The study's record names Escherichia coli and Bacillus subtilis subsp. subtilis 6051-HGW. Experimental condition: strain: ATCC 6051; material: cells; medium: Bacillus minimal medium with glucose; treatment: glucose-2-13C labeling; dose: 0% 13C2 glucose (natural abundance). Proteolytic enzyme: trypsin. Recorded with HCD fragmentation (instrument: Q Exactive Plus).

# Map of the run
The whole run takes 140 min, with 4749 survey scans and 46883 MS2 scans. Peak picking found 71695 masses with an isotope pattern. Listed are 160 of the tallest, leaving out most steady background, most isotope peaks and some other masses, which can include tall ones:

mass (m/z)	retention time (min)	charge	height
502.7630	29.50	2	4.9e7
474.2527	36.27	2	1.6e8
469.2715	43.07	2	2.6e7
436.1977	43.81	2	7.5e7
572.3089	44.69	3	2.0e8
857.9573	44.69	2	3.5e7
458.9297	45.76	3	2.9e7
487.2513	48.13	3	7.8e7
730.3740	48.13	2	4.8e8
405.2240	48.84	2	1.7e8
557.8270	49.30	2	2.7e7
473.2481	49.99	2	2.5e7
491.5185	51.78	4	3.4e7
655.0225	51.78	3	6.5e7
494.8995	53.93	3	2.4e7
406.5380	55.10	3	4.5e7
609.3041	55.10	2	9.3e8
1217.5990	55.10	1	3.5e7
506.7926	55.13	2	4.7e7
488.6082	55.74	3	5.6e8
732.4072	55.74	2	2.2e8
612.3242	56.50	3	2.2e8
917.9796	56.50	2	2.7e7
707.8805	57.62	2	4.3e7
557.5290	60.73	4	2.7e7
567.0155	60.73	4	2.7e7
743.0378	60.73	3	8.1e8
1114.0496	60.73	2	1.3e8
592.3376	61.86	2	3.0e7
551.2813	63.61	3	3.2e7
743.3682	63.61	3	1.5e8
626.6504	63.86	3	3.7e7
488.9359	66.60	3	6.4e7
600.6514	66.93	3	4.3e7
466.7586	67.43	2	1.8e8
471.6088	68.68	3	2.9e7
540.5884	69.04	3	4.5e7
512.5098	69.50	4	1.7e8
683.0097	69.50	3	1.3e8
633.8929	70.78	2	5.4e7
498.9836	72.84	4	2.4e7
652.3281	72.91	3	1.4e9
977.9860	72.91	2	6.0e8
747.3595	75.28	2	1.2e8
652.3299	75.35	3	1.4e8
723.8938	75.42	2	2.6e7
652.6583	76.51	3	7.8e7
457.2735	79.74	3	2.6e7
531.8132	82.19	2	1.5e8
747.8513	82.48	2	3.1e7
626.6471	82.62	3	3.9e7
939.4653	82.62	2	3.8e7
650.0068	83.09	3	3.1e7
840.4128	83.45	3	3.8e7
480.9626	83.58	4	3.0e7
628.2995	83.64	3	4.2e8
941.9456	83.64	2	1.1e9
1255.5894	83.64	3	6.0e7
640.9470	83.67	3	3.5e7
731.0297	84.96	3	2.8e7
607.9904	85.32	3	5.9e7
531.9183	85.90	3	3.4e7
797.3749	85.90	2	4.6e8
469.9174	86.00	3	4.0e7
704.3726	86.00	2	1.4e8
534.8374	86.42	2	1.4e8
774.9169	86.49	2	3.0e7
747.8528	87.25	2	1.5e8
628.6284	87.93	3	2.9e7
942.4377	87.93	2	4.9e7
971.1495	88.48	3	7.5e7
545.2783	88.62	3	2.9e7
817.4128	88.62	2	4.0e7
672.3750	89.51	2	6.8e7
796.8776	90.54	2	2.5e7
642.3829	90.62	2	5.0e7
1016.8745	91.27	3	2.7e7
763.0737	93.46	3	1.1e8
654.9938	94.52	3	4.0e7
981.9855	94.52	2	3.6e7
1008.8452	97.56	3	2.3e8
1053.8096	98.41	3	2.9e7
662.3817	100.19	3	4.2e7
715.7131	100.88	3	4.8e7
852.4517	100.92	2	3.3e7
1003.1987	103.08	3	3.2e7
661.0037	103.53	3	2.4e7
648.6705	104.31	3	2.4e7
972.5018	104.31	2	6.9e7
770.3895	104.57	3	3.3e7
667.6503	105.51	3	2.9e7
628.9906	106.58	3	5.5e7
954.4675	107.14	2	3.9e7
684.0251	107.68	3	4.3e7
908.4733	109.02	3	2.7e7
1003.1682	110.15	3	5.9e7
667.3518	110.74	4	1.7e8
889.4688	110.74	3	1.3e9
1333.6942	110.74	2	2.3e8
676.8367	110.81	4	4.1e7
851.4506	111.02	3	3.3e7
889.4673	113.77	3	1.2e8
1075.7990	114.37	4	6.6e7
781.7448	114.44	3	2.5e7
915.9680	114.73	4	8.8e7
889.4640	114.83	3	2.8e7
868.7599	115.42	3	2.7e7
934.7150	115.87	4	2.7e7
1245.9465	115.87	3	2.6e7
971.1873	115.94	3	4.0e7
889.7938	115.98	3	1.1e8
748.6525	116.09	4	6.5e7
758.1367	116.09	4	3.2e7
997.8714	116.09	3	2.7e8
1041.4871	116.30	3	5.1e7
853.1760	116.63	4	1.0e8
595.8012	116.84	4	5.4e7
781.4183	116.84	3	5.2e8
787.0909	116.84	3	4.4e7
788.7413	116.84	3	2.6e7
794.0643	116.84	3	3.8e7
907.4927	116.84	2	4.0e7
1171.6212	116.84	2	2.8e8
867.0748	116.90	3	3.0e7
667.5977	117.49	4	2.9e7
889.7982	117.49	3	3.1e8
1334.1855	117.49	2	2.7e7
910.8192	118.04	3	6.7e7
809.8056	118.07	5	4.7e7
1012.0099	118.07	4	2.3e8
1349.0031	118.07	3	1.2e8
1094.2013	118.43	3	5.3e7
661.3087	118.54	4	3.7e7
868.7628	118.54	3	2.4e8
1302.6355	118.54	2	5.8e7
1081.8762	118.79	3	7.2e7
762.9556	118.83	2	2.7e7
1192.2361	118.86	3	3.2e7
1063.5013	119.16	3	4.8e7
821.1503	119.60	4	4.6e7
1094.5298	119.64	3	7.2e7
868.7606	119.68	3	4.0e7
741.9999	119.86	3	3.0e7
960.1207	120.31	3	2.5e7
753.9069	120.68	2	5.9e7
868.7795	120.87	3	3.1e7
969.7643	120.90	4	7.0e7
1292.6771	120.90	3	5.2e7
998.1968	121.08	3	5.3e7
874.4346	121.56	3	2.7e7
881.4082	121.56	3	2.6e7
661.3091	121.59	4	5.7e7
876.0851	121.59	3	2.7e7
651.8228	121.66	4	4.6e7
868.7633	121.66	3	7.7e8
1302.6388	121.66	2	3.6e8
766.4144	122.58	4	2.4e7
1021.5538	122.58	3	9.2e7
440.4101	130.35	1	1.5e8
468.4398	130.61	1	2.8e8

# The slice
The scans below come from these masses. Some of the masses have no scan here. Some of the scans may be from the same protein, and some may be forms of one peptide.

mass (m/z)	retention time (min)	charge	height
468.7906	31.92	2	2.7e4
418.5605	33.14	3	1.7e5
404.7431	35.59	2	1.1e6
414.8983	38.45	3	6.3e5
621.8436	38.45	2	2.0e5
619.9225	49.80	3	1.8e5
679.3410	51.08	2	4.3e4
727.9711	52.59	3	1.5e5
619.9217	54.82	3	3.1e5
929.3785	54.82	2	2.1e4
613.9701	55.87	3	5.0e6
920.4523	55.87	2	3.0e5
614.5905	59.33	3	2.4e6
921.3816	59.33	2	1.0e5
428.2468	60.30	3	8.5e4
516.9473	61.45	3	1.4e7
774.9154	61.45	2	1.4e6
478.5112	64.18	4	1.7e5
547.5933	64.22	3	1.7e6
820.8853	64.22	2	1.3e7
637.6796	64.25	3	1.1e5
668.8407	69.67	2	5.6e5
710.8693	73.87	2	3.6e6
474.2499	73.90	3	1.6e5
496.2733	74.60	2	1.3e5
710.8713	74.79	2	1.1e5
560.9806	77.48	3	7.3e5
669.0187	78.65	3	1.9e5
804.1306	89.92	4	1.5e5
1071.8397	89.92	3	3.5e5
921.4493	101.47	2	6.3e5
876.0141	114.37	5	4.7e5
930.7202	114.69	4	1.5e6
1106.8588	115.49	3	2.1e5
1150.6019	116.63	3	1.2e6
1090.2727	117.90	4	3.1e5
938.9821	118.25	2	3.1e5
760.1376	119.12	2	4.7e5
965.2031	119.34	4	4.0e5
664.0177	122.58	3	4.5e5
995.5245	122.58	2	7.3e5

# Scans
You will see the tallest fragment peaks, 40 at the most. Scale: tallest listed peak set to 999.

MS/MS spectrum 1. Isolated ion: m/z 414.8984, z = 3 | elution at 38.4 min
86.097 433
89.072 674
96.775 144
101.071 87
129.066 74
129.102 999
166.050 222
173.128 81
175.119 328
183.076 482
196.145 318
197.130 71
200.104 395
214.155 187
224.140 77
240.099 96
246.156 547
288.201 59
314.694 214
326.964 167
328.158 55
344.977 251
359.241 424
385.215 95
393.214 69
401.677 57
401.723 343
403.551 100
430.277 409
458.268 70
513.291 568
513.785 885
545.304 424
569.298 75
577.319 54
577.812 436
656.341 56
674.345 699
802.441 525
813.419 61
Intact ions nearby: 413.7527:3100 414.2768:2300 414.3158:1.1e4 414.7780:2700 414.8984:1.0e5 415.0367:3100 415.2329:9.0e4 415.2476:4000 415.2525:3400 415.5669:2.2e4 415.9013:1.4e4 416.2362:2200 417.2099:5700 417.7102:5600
Rank 1: AQQIKEDAIAR
How sure: 0.99
Fragment ions: 513.79 y9-NH3 2+ | 674.35 y6 | 513.29 y9-H2O 2+ | 246.16 y2 | 802.44 y7 | 183.08 b2-NH3 | 577.81 y10-NH3 2+ | 86.10 L/I immonium | 359.24 y3 | 545.30 y5 | 430.28 y4 | 200.10 b2 | 401.72 y7 2+ | 175.12 y1 | 101.07 Q immonium | 458.27 y8 2+ | 393.21 y7-NH3 2+ | 813.42 b7 | 656.34 y6-H2O | 328.16 b3 | 577.32 y10-H2O 2+

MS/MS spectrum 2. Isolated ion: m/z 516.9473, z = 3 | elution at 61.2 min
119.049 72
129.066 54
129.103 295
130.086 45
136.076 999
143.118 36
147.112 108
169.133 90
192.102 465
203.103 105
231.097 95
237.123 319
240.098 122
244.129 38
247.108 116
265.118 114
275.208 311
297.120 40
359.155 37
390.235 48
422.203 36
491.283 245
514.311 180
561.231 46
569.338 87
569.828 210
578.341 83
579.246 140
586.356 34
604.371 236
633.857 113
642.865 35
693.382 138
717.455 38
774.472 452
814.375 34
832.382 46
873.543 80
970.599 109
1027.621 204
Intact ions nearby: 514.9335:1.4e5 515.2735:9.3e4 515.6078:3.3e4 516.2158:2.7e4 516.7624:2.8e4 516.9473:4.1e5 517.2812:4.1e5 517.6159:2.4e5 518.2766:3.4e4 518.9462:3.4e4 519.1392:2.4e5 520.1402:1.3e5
Rank 1: YTEQGPVGLLTDKK
How sure: 0.99
Fragment ions: 136.08 Y immonium | 774.47 y7 | 237.12 a2 | 275.21 y2 | 129.10 y1-H2O | 491.28 y4 | 604.37 y5 | 569.83 y11-NH3 2+ | 1027.62 y10 | 514.31 y10 2+ | 579.25 b5 | 693.38 y13 2+ | 247.11 b2-H2O | 265.12 b2 | 633.86 y12-H2O 2+ | 970.60 y9 | 147.11 y1 | 203.10 internal TE-CO | 231.10 internal TE | 569.34 y11-H2O 2+ | 578.34 y11 2+ | 873.54 y8 | 390.24 y3 | 832.38 b8 | 561.23 b5-H2O | 130.09 y1-NH3 | 244.13 internal DK | 717.46 y6 | 359.16 internal TEQ | 642.87 y12 2+ | 586.36 y5-H2O | 814.38 b8-H2O

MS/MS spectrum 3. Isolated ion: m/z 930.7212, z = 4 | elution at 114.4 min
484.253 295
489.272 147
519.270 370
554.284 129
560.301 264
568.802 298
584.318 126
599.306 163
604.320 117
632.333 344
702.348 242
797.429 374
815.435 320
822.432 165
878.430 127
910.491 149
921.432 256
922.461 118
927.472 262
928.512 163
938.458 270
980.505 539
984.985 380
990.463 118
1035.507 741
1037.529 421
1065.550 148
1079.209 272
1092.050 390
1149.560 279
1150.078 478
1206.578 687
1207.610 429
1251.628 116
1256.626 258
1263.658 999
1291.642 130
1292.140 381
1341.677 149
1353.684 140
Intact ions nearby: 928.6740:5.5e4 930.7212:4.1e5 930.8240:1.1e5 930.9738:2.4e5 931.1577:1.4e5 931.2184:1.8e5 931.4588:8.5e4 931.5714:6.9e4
Rank 1: not identified

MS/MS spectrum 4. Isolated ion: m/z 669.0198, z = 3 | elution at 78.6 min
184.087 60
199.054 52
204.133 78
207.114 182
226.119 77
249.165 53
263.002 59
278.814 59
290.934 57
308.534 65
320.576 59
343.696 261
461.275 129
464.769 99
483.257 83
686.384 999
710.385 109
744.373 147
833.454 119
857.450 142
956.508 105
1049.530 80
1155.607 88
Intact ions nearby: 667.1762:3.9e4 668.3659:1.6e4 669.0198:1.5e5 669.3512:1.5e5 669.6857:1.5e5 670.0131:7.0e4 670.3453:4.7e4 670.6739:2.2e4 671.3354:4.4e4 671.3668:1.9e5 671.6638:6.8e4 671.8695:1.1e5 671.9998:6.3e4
Rank 1: IPDRVEFVESFPQTGVGK
How sure: 0.90
Fragment ions: 686.38 y7 | 343.70 y7 2+ | 744.37 internal PDRVEF | 857.45 b7 | 461.28 y5 | 833.45 y8 | 710.39 b6 | 956.51 b8 | 483.26 internal PQTGV | 1049.53 y10 | 204.13 y2 | 226.12 internal PQ

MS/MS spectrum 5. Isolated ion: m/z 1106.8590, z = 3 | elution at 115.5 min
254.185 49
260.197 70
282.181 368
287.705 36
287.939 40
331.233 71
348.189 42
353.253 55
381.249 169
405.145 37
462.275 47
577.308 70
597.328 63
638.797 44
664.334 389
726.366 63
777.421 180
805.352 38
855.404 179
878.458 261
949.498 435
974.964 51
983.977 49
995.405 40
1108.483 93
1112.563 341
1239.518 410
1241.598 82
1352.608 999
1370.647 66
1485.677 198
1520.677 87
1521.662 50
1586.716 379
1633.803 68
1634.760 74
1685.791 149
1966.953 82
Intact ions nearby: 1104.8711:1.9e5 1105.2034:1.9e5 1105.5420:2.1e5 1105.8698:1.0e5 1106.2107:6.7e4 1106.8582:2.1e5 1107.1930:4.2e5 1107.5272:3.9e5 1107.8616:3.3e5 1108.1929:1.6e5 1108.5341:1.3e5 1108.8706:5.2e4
Rank 1: AKYEDGDTDLMIPAIVTDEEYATISDMAIK
How sure: 0.99
Fragment ions: 1352.61 b12 | 949.50 y9 | 1239.52 b11 | 664.33 y6 | 1586.72 y14 | 282.18 internal IPA | 1112.56 y10 | 878.46 y8 | 1485.68 y13 | 777.42 y7 | 381.25 internal PAIV | 1685.79 y15 | 1108.48 b10 | 1520.68 b14 | 1966.95 y18 | 1241.60 y11 | 331.23 y3 | 260.20 y2 | 577.31 y5 | 1633.80 b15 | 1370.65 y12 | 974.96 b18 2+ | 1521.66 b28-NH3 2+ | 983.98 y18 2+ | 462.28 y4 | 995.41 b9 | 405.15 internal SDMA

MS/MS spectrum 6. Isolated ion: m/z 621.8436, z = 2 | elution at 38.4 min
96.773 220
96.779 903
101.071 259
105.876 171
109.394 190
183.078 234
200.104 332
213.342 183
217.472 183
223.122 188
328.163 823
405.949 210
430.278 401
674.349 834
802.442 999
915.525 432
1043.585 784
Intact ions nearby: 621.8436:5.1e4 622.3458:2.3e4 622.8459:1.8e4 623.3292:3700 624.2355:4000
The same neutral mass as scan 1, at another charge and at about the same time. The peaks in common include scan 1's b2, b3, y4, y6 and y7.
Rank 1: AQQIKEDAIAR
How sure: 0.99
Fragment ions: 802.44 y7 | 674.35 y6 | 328.16 b3 | 1043.59 y9 | 915.53 y8 | 430.28 y4 | 200.10 b2 | 101.07 Q immonium | 183.08 b2-NH3

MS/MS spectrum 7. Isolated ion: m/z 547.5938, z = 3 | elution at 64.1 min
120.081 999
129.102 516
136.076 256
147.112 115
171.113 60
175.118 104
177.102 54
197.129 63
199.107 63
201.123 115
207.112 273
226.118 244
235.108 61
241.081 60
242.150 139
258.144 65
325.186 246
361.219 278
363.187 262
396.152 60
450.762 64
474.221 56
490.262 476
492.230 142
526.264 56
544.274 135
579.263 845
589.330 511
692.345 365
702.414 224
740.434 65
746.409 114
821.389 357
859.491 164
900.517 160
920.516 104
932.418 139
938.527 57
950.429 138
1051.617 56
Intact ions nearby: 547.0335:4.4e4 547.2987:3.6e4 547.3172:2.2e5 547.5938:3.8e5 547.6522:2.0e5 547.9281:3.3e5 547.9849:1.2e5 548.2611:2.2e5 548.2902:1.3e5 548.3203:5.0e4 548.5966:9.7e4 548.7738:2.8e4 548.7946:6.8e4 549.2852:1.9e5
Rank 1: LQSGTGFEELSESEK
How sure: 0.99
Fragment ions: 120.08 F immonium | 579.26 y5 | 129.10 y1-H2O | 692.35 y6 | 821.39 y7 | 363.19 y3 | 492.23 y4 | 242.15 b2 | 950.43 y8 | 544.27 b6 | 147.11 y1 | 201.12 internal LS | 258.14 y2-H2O | 526.26 b6-H2O | 474.22 y4-H2O
Probable second peptide in the scan: KVPQVSTPTLVEVSR [z=3] - 175.12 y1 | 361.22 y3 | 490.26 y4 | 589.33 y5 | 702.41 y6 | 740.43 b7 | 900.52 y8 | 938.53 b9 | 1051.62 b10

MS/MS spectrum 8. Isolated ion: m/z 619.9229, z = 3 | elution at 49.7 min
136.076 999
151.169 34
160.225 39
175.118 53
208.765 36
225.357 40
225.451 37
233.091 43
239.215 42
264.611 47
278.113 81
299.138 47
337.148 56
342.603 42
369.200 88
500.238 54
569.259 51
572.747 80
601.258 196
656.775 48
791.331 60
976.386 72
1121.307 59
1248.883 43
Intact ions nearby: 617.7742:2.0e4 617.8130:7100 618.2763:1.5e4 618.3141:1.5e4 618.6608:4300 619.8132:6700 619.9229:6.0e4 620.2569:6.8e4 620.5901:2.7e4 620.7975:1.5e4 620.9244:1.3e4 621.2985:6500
Rank 1: GGYYSEGPAAEM(+15.99)EMGHR
How sure: 0.85
Fragment ions: 136.08 Y immonium | 601.26 y11 2+ | 369.20 y3 | 278.11 b3 | 572.75 y10 2+ | 976.39 y8 | 500.24 y4 | 175.12 y1 | 569.26 y11-CH4SO 2+ | 656.78 y12-H2O 2+

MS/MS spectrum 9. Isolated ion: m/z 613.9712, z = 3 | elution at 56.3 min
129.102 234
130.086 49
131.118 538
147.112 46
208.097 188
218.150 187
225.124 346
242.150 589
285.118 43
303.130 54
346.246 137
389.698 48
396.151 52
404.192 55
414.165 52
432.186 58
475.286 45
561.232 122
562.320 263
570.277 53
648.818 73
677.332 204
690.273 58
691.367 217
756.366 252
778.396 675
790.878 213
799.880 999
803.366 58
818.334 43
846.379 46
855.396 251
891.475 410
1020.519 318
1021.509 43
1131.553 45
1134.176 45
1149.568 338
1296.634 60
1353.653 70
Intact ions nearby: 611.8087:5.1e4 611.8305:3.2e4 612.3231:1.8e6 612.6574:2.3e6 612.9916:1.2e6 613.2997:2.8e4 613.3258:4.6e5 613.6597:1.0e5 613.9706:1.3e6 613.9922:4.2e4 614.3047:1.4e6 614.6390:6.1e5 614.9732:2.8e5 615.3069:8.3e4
Compared with scan 7, this peptide measures about 199.13 Da heavier. Shared peaks include that scan's b2 and y1. Moved by the same mass: that scan's y3 to 562.32 (y5 here), y4 to 691.37 (y6 here), y5 to 778.40 (y7 here), y6 to 891.48 (y8 here), y7 to 1020.52 (y9 here).
Rank 1: LQSGTGFEELSESEKAK
How sure: 0.99
Fragment ions: 799.88 y15 2+ | 778.40 y7 | 242.15 b2 | 891.48 y8 | 225.12 b2-NH3 | 1149.57 y10 | 1020.52 y9 | 562.32 y5 | 756.37 y14 2+ | 855.40 y16-NH3 2+ | 129.10 y1-H2O | 691.37 y6 | 790.88 y15-H2O 2+ | 677.33 y12 2+ | 218.15 y2 | 346.25 y3 | 648.82 y11 2+ | 1353.65 y12 | 1296.63 y11 | 803.37 b8-NH3 | 303.13 internal SGTG | 130.09 y1-NH3 | 389.70 y7 2+ | 147.11 y1 | 475.29 y4

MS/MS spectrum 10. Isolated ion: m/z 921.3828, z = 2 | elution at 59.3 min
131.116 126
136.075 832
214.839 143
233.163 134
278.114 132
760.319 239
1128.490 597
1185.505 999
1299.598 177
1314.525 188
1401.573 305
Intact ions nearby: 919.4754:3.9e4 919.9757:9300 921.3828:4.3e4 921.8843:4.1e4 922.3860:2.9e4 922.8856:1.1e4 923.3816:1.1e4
Rank 1: GGYYSEGPAAEMEMGHR
How sure: 0.90
Fragment ions: 1185.51 y11 | 136.08 Y immonium | 1128.49 y10 | 1401.57 y13 | 760.32 y6 | 278.11 b3

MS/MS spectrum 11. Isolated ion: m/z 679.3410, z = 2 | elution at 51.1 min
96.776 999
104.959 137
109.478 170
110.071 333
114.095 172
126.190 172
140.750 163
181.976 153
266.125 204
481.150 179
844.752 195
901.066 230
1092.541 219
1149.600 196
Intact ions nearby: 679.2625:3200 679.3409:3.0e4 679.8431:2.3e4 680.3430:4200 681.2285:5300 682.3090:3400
Rank 1: HQLSLPEDYQK
How sure: 0.60
Fragment ions: 110.07 H immonium | 1092.54 y9 | 266.13 b2

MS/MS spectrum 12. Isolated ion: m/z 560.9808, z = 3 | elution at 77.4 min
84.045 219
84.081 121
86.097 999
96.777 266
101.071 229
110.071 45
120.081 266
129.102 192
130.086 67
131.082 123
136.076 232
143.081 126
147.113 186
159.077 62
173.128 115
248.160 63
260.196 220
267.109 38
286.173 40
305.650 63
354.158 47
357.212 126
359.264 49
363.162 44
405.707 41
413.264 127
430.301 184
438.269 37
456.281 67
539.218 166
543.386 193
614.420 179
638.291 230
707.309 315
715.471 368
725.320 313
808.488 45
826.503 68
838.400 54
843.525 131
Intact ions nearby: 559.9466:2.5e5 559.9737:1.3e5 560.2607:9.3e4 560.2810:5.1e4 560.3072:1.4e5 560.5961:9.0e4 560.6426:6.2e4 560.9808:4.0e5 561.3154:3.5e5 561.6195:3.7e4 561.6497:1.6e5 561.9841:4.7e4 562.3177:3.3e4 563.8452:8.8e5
Rank 1: SAEHNVSLQTALAVIK
How sure: 0.99
Fragment ions: 86.10 L/I immonium | 715.47 y7 | 707.31 b7-H2O | 725.32 b7 | 638.29 b6 | 101.07 Q immonium | 260.20 y2 | 84.05 E-H2O immonium | 543.39 y5 | 129.10 y1-H2O | 147.11 y1 | 430.30 y4 | 614.42 y6 | 539.22 b5 | 843.53 y8 | 413.26 y8-H2O 2+ | 357.21 internal TALA | 131.08 a2 | 84.08 K-NH3 immonium | 826.50 y8-NH3 | 130.09 y1-NH3 | 159.08 b2 | 838.40 b8 | 359.26 y3 | 354.16 b7-H2O 2+ | 110.07 H immonium | 363.16 b7 2+ | 286.17 internal TAL | 267.11 internal EH

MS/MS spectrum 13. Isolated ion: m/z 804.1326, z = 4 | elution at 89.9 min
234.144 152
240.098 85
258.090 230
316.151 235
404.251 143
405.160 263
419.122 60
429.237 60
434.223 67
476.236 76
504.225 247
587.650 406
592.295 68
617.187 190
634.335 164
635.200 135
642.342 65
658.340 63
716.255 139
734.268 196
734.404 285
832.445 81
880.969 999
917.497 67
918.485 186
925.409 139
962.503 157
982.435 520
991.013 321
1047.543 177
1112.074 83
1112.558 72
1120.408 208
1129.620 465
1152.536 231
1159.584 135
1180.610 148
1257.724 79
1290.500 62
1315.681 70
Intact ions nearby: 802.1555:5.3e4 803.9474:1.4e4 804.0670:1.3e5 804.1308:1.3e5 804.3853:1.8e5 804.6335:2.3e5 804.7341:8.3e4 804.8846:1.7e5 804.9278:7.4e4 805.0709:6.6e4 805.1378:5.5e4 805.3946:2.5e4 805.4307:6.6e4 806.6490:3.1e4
Rank 1: ESC(+57.02)EEVEQELGYPC(+57.02)FVKPANLGSSVGISK
How sure: 0.90
Fragment ions: 880.97 y17 2+ | 1129.62 y12 | 587.65 y17 3+ | 991.01 y19 2+ | 734.40 y8 | 405.16 internal PC(+57.02)F | 504.23 internal PC(+57.02)FV | 258.09 internal PC(+57.02) | 1120.41 b9 | 734.27 b6 | 617.19 b5-H2O | 1047.54 y20 2+ | 962.50 y18 2+ | 234.14 y2 | 404.25 y4 | 716.26 b6-H2O | 635.20 b5 | 1112.07 y21 2+ | 832.45 y16 2+ | 1257.72 y13 | 1290.50 b11 | 419.12 internal C(+57.02)EE
Probable second peptide in the scan: KLGTSDLDISEVGLGC(+57.02)MSLGTEK [z=3] - 434.22 y4 | 634.34 y6 | 925.41 y8 | 982.44 y9 | 1152.54 y11 | 1159.58 b11 | 1315.68 b13

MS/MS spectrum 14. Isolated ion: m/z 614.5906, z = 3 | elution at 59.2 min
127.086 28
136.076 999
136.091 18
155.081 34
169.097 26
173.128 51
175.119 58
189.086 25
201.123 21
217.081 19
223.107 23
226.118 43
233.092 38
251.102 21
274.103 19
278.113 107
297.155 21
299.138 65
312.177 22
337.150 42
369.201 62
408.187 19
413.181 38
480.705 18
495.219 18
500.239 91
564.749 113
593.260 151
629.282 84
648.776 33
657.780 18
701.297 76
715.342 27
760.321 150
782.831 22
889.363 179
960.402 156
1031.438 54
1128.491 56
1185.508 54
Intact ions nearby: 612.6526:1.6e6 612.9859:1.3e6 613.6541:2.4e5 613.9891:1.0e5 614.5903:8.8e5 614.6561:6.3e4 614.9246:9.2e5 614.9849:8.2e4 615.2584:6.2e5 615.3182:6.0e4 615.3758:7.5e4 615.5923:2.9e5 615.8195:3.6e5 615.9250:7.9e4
The same neutral mass as scan 10, in a different charge state and at about the same time. Shared peaks include scan 10's b3, y6, y10 and y11.
Rank 1: GGYYSEGPAAEMEMGHR
How sure: 0.99
Fragment ions: 136.08 Y immonium | 889.36 y7 | 960.40 y8 | 593.26 y11 2+ | 760.32 y6 | 564.75 y10 2+ | 278.11 b3 | 500.24 y4 | 629.28 y5 | 701.30 y13 2+ | 369.20 y3 | 175.12 y1 | 1128.49 y10 | 1185.51 y11 | 1031.44 y9 | 226.12 internal GPA | 233.09 internal YS-H2O | 155.08 internal GP | 648.78 y12-H2O 2+ | 127.09 internal GP-CO | 169.10 internal PA | 189.09 internal SE-CO | 223.11 internal YS-CO | 782.83 y14 2+ | 312.18 y2 | 297.16 internal GPAA | 251.10 internal YS | 217.08 internal SE | 274.10 internal SEG | 657.78 y12 2+ | 480.71 y8 2+

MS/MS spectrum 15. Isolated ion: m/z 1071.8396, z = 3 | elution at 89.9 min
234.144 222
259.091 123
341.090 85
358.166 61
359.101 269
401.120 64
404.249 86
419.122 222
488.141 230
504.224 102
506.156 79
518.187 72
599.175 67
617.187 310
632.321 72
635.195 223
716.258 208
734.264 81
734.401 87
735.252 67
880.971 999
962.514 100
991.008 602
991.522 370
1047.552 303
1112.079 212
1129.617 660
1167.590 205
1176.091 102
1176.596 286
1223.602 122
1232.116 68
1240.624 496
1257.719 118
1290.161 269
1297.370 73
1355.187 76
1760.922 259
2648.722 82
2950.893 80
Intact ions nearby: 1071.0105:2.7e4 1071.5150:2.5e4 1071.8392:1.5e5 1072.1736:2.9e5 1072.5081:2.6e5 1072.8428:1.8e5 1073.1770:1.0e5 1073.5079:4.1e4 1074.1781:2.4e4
The same neutral mass as scan 13, in a different charge state and at about the same time. Shared peaks include that scan's y4, y8, y12, y13, y17 2+, y19 2+, y20 2+ and y21 2+.
Rank 1: ESC(+57.02)EEVEQELGYPC(+57.02)FVKPANLGSSVGISK
How sure: 0.99
Fragment ions: 880.97 y17 2+ | 1129.62 y12 | 991.01 y19 2+ | 1240.62 y23 2+ | 617.19 b5-H2O | 1047.55 y20 2+ | 359.10 b3-H2O | 1290.16 y24 2+ | 1760.92 y17 | 488.14 b4-H2O | 635.20 b5 | 419.12 internal C(+57.02)EE | 234.14 y2 | 1112.08 y21 2+ | 716.26 b6-H2O | 1167.59 y22-NH3 2+ | 259.09 internal EE | 1257.72 y13 | 504.22 internal PC(+57.02)FV | 1176.09 y22 2+ | 734.40 y8 | 404.25 y4 | 734.26 b6 | 506.16 b4 | 518.19 internal C(+57.02)EEV | 632.32 internal PC(+57.02)FVK | 1232.12 y23-NH3 2+

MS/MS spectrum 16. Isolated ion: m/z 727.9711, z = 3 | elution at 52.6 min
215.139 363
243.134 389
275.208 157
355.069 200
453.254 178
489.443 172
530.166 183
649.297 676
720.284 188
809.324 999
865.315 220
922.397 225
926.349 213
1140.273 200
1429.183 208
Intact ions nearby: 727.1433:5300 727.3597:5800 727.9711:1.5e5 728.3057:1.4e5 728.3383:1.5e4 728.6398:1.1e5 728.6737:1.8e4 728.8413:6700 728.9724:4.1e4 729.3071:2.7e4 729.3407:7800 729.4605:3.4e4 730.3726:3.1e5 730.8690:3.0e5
Rank 1: IEEQHEC(+57.02)YGNIC(+57.02)NDC(+57.02)IK
How sure: 0.90
Fragment ions: 809.32 y6 | 649.30 y5 | 243.13 b2 | 215.14 a2 | 922.40 y7 | 926.35 b7

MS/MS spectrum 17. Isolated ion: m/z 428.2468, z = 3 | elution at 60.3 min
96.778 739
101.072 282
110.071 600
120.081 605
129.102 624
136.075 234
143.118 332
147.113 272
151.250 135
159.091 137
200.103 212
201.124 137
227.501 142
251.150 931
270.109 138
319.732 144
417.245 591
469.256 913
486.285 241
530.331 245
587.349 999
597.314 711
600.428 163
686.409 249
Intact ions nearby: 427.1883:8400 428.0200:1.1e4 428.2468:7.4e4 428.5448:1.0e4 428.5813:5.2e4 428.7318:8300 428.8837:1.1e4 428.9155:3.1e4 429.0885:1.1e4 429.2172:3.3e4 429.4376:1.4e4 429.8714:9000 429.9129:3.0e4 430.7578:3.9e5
Rank 1: HLFAQVGLAQAK
How sure: 0.99
Fragment ions: 587.35 y6 | 251.15 b2 | 469.26 b4 | 597.31 b5 | 129.10 y1-H2O | 120.08 F immonium | 110.07 H immonium | 417.25 y4 | 101.07 Q immonium | 147.11 y1 | 530.33 y5 | 200.10 internal AQ | 201.12 y2-NH3

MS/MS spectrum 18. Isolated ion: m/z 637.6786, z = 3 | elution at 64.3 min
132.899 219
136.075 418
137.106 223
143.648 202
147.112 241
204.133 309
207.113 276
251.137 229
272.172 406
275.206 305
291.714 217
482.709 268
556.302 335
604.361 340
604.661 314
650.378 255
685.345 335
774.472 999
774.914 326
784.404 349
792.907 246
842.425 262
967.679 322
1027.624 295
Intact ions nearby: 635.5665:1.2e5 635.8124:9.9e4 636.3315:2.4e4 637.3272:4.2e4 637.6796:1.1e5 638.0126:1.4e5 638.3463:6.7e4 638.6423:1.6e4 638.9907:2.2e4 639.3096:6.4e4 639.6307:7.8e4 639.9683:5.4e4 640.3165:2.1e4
Relative to scan 2, the neutral mass is about 362.19 Da heavier. Recurring here: that scan's y1, y2, y5, y7 and y10.
Rank 1: SFKYTEQGPVGLLTDKK
How sure: 0.90
Fragment ions: 774.47 y7 | 136.08 Y immonium | 604.36 y5 | 774.91 y14 2+ | 275.21 y2 | 1027.62 y10 | 207.11 a2 | 147.11 y1

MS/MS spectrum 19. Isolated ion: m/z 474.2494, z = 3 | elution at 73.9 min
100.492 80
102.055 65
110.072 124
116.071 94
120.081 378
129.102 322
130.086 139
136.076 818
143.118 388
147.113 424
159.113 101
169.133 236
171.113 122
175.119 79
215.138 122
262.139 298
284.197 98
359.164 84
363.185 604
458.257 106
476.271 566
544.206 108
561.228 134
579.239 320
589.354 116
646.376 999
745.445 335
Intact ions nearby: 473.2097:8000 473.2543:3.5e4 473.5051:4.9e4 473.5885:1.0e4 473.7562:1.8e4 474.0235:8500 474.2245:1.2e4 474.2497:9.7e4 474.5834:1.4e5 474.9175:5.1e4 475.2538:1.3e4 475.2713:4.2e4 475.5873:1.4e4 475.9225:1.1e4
Relative to scan 2, the neutral mass is about 128.09 Da lighter. Shared peaks include scan 2's b5 and y1. Shifted by that mass: that scan's y3 to 262.14 (y2 here), y4 to 363.19 (y3 here), y5 to 476.27 (y4 here), y6 to 589.35 (y5 here), y7 to 646.38 (y6 here).
Rank 1: YTEQGPVGLLTDK
How sure: 0.99
Fragment ions: 646.38 y6 | 136.08 Y immonium | 363.19 y3 | 476.27 y4 | 147.11 y1 | 143.12 internal GL-CO | 745.45 y7 | 129.10 y1-H2O | 579.24 b5 | 262.14 y2 | 130.09 y1-NH3 | 561.23 b5-H2O | 215.14 internal LT | 171.11 internal GL | 589.35 y5 | 458.26 y4-H2O | 284.20 internal GLL | 102.06 E immonium

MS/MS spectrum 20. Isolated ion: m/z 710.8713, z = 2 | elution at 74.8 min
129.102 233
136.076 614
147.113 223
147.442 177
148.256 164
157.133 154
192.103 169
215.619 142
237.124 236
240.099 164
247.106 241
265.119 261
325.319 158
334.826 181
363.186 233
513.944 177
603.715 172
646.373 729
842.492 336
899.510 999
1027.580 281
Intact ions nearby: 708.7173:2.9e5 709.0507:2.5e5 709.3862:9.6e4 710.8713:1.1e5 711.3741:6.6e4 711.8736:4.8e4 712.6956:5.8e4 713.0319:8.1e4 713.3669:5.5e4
Same neutral mass as scan 19, in a different charge state. The peaks in common include that scan's y1, y3 and y6.
Rank 1: YTEQGPVGLLTDK
How sure: 0.99
Fragment ions: 899.51 y9 | 646.37 y6 | 136.08 Y immonium | 842.49 y8 | 1027.58 y10 | 265.12 b2 | 247.11 b2-H2O | 237.12 a2 | 363.19 y3 | 129.10 y1-H2O | 147.11 y1

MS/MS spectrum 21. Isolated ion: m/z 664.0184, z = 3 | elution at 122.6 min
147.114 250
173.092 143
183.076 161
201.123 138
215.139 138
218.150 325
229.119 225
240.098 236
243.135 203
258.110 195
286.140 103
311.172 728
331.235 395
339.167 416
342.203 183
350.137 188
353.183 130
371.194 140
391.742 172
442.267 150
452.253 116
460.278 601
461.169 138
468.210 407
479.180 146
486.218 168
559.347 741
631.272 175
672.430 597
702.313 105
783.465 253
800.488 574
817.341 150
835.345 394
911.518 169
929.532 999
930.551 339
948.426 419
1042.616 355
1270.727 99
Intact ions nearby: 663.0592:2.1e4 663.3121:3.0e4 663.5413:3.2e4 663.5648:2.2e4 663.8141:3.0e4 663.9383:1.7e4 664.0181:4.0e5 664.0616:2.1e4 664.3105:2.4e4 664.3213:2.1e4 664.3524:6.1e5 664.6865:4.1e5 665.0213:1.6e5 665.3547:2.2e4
Rank 1: EAGVEYADLIEQLVELAK
How sure: 0.99
Fragment ions: 929.53 y8 | 559.35 y5 | 460.28 y4 | 672.43 y6 | 800.49 y7 | 948.43 b9 | 339.17 b4-H2O | 468.21 b5-H2O | 331.24 y3 | 835.35 b8 | 1042.62 y9 | 218.15 y2 | 783.47 y7-NH3 | 147.11 y1 | 240.10 b3-H2O | 229.12 internal VE | 243.14 internal IE | 258.11 b3 | 350.14 internal YAD | 342.20 internal DLI | 631.27 b6-H2O | 391.74 y7-H2O 2+ | 911.52 y8-H2O | 486.22 b5 | 183.08 b2-H2O | 817.34 b8-H2O | 442.27 y4-H2O | 479.18 internal EYAD | 173.09 a2 | 371.19 internal IEQ | 215.14 internal IE-CO | 201.12 y2-NH3 | 353.18 internal IEQ-H2O | 702.31 b7-H2O | 286.14 internal GVE | 1270.73 y11

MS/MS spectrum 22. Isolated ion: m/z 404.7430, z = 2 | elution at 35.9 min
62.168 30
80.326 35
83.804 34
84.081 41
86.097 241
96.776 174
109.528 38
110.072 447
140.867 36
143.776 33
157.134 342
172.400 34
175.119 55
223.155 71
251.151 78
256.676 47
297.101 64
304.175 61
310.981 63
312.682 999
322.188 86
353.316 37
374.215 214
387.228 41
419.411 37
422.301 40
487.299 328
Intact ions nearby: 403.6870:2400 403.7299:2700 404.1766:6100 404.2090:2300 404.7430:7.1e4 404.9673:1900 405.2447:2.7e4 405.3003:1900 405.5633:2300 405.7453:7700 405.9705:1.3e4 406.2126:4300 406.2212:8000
Rank 1: AIHIQAR
How sure: 0.98
Fragment ions: 312.68 y5 2+ | 110.07 H immonium | 157.13 a2 | 487.30 y4 | 86.10 L/I immonium | 374.22 y3 | 322.19 b3 | 251.15 internal IH | 223.16 internal IH-CO | 304.18 b3-H2O | 175.12 y1

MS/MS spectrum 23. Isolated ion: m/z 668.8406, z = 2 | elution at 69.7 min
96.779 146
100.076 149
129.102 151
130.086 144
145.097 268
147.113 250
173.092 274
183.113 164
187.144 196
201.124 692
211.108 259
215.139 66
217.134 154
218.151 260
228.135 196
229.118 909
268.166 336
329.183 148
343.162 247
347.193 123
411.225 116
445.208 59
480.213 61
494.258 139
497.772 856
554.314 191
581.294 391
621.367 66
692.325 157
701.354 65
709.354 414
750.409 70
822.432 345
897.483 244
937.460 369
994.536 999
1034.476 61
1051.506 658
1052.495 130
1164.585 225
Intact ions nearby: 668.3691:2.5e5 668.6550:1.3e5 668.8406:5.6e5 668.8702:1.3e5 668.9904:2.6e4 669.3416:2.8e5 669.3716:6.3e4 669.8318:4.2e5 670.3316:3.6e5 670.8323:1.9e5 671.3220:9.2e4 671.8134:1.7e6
Rank 1: ATLNDIQSFEAK
How sure: 0.99
Fragment ions: 229.12 internal DI | 201.12 y2-NH3 | 1051.51 y9 | 709.35 y6 | 581.29 y5 | 937.46 y8 | 822.43 y7 | 268.17 b3-H2O | 173.09 b2 | 145.10 a2 | 218.15 y2 | 147.11 y1 | 343.16 internal LND | 1164.59 y10 | 228.14 internal LN | 187.14 internal TL-CO | 692.33 y6-NH3 | 129.10 y1-H2O | 329.18 y3-H2O | 130.09 y1-NH3 | 494.26 y4 | 347.19 y3 | 215.14 internal TL | 1034.48 y9-NH3

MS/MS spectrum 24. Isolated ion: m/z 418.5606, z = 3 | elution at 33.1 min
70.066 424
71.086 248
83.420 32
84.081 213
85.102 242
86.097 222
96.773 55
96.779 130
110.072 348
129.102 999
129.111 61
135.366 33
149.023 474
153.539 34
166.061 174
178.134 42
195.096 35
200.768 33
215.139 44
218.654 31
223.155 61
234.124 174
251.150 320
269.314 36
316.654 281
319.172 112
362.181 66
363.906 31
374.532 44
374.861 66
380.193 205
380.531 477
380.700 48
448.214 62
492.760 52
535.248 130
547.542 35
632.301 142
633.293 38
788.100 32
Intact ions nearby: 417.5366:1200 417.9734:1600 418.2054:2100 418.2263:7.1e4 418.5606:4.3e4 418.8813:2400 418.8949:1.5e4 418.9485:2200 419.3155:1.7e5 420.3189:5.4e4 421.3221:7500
Rank 1: LHELKPSEGSR picked at isotope +1
How sure: 0.90
Fragment ions: 380.53 y10 3+ | 70.07 P immonium | 110.07 H immonium | 251.15 b2 | 316.65 y6 2+ | 86.10 L/I immonium | 84.08 K-NH3 immonium | 380.19 b3 | 632.30 y6 | 535.25 y5 | 319.17 y3 | 362.18 b3-H2O | 448.21 y4 | 223.16 a2 | 492.76 y9-H2O 2+ | 380.70 y7 2+

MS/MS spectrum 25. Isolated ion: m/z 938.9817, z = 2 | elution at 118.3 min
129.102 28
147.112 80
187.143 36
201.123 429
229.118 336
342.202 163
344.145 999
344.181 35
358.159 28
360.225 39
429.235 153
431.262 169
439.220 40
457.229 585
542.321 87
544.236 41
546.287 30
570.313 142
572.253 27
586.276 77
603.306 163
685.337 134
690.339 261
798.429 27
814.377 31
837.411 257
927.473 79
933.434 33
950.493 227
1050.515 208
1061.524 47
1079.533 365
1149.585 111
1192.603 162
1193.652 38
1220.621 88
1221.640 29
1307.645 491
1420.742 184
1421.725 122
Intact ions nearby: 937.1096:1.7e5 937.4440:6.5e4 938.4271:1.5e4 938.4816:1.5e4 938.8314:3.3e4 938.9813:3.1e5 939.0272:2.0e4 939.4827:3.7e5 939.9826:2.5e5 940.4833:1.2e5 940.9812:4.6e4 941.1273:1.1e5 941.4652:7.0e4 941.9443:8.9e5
Rank 1: DIDLIDIELFSGDANVK
How sure: 0.99
Fragment ions: 344.15 b3 | 457.23 b4 | 1307.65 y12 | 201.12 a2 | 1079.53 y10 | 229.12 b2 | 690.34 y7 | 837.41 y8 | 950.49 y9 | 1420.74 y13 | 431.26 y4 | 603.31 y6 | 342.20 internal IDL | 1192.60 y11 | 429.24 a4 | 570.31 b5 | 685.34 b6 | 542.32 a5 | 147.11 y1 | 927.47 b8 | 586.28 y6-NH3 | 1061.52 y10-H2O | 439.22 b4-H2O | 360.23 y3 | 546.29 y5 | 358.16 internal DIE | 129.10 y1-H2O | 798.43 b7

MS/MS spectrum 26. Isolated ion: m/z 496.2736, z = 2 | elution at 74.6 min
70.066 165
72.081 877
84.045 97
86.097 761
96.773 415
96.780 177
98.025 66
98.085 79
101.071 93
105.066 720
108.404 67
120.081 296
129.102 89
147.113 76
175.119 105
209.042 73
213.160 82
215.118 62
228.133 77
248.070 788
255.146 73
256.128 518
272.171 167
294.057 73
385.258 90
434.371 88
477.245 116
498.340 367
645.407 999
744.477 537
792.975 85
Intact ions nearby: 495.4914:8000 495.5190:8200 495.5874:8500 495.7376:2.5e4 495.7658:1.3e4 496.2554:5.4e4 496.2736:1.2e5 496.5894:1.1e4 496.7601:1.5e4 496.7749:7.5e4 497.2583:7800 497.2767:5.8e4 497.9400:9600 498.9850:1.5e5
Rank 1: SC(+57.02)VFIIPR
How sure: 0.99
Fragment ions: 645.41 y5 | 72.08 V immonium | 248.07 b2 | 86.10 L/I immonium | 744.48 y6 | 498.34 y4 | 120.08 F immonium | 272.17 y2 | 70.07 P immonium | 175.12 y1 | 385.26 y3 | 255.15 y2-NH3

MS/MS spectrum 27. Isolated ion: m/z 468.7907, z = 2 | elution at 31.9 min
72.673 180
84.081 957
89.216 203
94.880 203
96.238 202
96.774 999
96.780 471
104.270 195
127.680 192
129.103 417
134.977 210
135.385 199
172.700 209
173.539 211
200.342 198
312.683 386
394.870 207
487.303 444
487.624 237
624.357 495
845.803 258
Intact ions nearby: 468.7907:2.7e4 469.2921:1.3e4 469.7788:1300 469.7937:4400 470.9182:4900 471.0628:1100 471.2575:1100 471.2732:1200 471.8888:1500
Rank 1: KAIHIQAR
How sure: 0.90
Fragment ions: 84.08 K-NH3 immonium | 624.36 y5 | 487.30 y4 | 312.68 y5 2+

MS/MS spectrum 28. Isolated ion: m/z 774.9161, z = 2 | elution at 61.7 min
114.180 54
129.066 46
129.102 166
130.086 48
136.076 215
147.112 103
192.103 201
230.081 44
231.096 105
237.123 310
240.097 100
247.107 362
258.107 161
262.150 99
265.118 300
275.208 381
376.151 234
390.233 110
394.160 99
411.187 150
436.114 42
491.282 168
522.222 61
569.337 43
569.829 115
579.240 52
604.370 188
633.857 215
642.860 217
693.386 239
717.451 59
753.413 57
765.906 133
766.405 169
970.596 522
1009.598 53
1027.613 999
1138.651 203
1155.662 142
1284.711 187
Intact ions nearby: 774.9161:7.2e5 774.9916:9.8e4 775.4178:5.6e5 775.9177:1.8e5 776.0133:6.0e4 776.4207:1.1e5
The same neutral mass as scan 2, in a different charge state and at about the same time. Recurring here: that scan's y3, y4, y5, y6, y9, y10, y12 2+ and y13 2+.
Rank 1: YTEQGPVGLLTDKK
How sure: 0.99
Fragment ions: 1027.61 y10 | 970.60 y9 | 275.21 y2 | 247.11 b2-H2O | 237.12 a2 | 265.12 b2 | 693.39 y13 2+ | 376.15 b3-H2O | 642.86 y12 2+ | 136.08 Y immonium | 633.86 y12-H2O 2+ | 1138.65 y11-NH3 | 604.37 y5 | 1284.71 y12 | 766.41 prec-NH3 2+ | 491.28 y4 | 129.10 y1-H2O | 258.11 internal EQ | 1155.66 y11 | 765.91 prec-H2O 2+ | 569.83 y11-NH3 2+ | 390.23 y3 | 231.10 internal TE | 147.11 y1 | 240.10 internal EQ-H2O | 394.16 b3 | 522.22 b4 | 717.45 y6 | 1009.60 y10-H2O | 579.24 b5 | 130.09 y1-NH3 | 569.34 y11-H2O 2+

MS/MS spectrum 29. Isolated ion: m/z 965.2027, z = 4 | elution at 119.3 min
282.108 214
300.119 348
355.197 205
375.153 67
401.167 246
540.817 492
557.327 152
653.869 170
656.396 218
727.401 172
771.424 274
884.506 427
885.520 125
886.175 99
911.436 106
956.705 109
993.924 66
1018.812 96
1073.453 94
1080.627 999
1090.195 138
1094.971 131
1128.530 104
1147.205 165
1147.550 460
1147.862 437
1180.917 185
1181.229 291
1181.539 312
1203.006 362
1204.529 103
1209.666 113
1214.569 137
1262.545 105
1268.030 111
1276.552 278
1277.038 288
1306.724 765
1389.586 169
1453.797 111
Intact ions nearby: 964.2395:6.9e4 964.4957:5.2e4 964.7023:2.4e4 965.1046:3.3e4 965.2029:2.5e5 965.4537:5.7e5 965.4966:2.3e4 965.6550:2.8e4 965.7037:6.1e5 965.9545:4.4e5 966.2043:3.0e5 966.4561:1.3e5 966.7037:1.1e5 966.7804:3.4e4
Rank 1: no confident match

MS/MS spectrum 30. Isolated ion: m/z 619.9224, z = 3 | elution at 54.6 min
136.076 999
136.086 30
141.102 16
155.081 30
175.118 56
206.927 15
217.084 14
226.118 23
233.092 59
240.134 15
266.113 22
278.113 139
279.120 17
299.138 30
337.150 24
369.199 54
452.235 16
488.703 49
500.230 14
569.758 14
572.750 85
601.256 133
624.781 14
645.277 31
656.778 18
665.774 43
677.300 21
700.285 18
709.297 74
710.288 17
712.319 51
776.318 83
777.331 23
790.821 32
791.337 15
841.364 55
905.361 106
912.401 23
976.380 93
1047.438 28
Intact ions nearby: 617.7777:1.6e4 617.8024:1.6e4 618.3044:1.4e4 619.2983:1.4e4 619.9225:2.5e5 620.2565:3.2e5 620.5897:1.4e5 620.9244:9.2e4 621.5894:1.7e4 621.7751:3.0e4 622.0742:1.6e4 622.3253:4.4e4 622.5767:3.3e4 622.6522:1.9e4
Same precursor as scan 8, but 5 min later. A modification may sit on another residue here, which would move the fragments between the two sites. Shared peaks include scan 8's b3, y1, y3, y8, y10 2+ and y11 2+.
Rank 1: GGYYSEGPAAEMEM(+15.99)GHR
How sure: 0.95
Fragment ions: 136.08 Y immonium | 278.11 b3 | 601.26 y11 2+ | 905.36 y7 | 976.38 y8 | 572.75 y10 2+ | 776.32 y6 | 709.30 y13 2+ | 175.12 y1 | 841.36 y7-CH4SO | 369.20 y3 | 712.32 y6-CH4SO | 488.70 y8 2+ | 665.77 y12 2+ | 790.82 y14 2+ | 645.28 y5 | 155.08 internal GP | 1047.44 y9 | 912.40 y8-CH4SO | 226.12 internal GPA | 677.30 y13-CH4SO 2+ | 656.78 y12-H2O 2+ | 700.29 y13-H2O 2+ | 452.24 y4-CH4SO | 240.13 internal PAA | 217.08 internal SE

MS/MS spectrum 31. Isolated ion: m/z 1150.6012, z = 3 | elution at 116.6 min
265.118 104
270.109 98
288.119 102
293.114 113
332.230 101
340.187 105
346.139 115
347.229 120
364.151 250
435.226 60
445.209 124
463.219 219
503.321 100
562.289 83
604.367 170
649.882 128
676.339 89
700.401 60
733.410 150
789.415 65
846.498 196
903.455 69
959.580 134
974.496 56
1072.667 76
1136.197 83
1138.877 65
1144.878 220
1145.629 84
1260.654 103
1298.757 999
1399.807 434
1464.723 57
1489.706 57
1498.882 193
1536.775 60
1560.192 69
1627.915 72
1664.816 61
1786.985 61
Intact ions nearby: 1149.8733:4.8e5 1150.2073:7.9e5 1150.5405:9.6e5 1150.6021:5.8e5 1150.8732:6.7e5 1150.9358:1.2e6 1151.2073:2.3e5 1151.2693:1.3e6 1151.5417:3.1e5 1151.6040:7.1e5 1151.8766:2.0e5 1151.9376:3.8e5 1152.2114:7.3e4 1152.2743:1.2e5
Rank 1: unassigned

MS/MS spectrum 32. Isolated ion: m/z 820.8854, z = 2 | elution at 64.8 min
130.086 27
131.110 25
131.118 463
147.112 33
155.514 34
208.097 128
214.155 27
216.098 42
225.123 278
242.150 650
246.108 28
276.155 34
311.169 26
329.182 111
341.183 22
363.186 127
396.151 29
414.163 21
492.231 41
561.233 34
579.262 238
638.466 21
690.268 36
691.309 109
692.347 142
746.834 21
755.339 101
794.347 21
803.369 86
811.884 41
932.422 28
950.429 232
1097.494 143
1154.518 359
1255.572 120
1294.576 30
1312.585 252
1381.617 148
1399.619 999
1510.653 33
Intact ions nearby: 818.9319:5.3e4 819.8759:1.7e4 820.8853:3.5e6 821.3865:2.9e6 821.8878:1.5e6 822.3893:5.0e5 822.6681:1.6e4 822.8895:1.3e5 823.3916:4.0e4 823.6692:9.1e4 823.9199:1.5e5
The same neutral mass as scan 7, at another charge. The peaks in common include scan 7's b2, y1, y3, y4, y5, y6 and y8.
Rank 1: LQSGTGFEELSESEK
How sure: 0.99
Fragment ions: 1399.62 y13 | 242.15 b2 | 1154.52 y10 | 225.12 b2-NH3 | 1312.59 y12 | 579.26 y5 | 950.43 y8 | 1381.62 y13-H2O | 1097.49 y9 | 692.35 y6 | 363.19 y3 | 1255.57 y11 | 329.18 b3 | 691.31 y13-H2O 2+ | 755.34 y14-H2O 2+ | 216.10 internal QS | 811.88 prec-H2O 2+ | 492.23 y4 | 276.16 y2 | 1510.65 y14-NH3 | 147.11 y1 | 1294.58 y12-H2O | 246.11 internal SGT | 932.42 y8-H2O | 130.09 y1-NH3 | 214.16 a2 | 311.17 b3-H2O

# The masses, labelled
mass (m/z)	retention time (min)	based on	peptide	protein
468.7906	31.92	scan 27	KAIHIQAR	azoR2
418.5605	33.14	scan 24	LHELKPSEGSR picked at isotope +1	rplO
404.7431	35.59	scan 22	AIHIQAR	azoR2
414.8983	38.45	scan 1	AQQIKEDAIAR	azoR2
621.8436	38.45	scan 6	AQQIKEDAIAR	azoR2
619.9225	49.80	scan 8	GGYYSEGPAAEM(+15.99)EMGHR	azoR2
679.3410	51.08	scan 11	HQLSLPEDYQK (uncertain)	yokH, if the peptide is right
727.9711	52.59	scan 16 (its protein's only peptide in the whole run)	IEEQHEC(+57.02)YGNIC(+57.02)NDC(+57.02)IK	yhfH (rests on one peptide)
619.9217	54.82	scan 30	GGYYSEGPAAEMEM(+15.99)GHR	azoR2
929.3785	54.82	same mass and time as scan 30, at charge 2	GGYYSEGPAAEMEM(+15.99)GHR	azoR2
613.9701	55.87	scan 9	LQSGTGFEELSESEKAK	azoR2
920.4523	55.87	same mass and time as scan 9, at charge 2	LQSGTGFEELSESEKAK	azoR2
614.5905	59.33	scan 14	GGYYSEGPAAEMEMGHR	azoR2
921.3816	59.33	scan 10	GGYYSEGPAAEMEMGHR	azoR2
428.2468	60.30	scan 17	HLFAQVGLAQAK	ddl
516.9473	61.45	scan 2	YTEQGPVGLLTDKK	azoR2
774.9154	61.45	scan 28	YTEQGPVGLLTDKK	azoR2
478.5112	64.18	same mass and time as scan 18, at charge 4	SFKYTEQGPVGLLTDKK	azoR2
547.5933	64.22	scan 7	LQSGTGFEELSESEK	azoR2
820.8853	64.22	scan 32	LQSGTGFEELSESEK	azoR2
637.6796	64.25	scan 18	SFKYTEQGPVGLLTDKK	azoR2
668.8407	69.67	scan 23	ATLNDIQSFEAK	yokH (or a close relative)
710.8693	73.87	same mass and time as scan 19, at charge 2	YTEQGPVGLLTDK	azoR2
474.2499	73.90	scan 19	YTEQGPVGLLTDK	azoR2
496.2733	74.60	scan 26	SC(+57.02)VFIIPR	dhbE
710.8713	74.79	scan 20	YTEQGPVGLLTDK	azoR2
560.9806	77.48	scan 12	SAEHNVSLQTALAVIK	ddl
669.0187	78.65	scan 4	IPDRVEFVESFPQTGVGK	dhbE
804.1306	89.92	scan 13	ESC(+57.02)EEVEQELGYPC(+57.02)FVKPANLGSSVGISK	ddl
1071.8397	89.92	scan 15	ESC(+57.02)EEVEQELGYPC(+57.02)FVKPANLGSSVGISK	ddl
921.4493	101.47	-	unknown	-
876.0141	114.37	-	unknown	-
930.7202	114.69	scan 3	unknown	-
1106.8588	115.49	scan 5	AKYEDGDTDLMIPAIVTDEEYATISDMAIK	ddl
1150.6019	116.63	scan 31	unknown	-
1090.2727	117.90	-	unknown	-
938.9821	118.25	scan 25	DIDLIDIELFSGDANVK	aroD
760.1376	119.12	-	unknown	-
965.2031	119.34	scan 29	unknown	-
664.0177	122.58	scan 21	EAGVEYADLIEQLVELAK	ddl
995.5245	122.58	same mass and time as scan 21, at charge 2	EAGVEYADLIEQLVELAK	ddl

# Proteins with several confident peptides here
- Scans 1, 2, 6, 7, 8, 9, 10, 14, 18, 19, 20, 22, 27, 28, 30 and 32: 9 peptides of FMN-dependent NADH:quinone oxidoreductase 2 (azoR2, O32224). These scans cover residues 63-79, 124-164 and 193-203 of its 211 residues.
- Scans 4 and 26: 2 peptides of 2,3-dihydroxybenzoate-AMP ligase (dhbE, P40871). These scans cover residues 472-479 and 502-519 of its 539 residues.
- Scans 5, 12, 13, 15, 17 and 21: 5 peptides of D-alanine--D-alanine ligase (ddl, P96612). These scans cover residues 6-21, 134-145, 160-188, 249-278 and 324-341 of its 354 residues.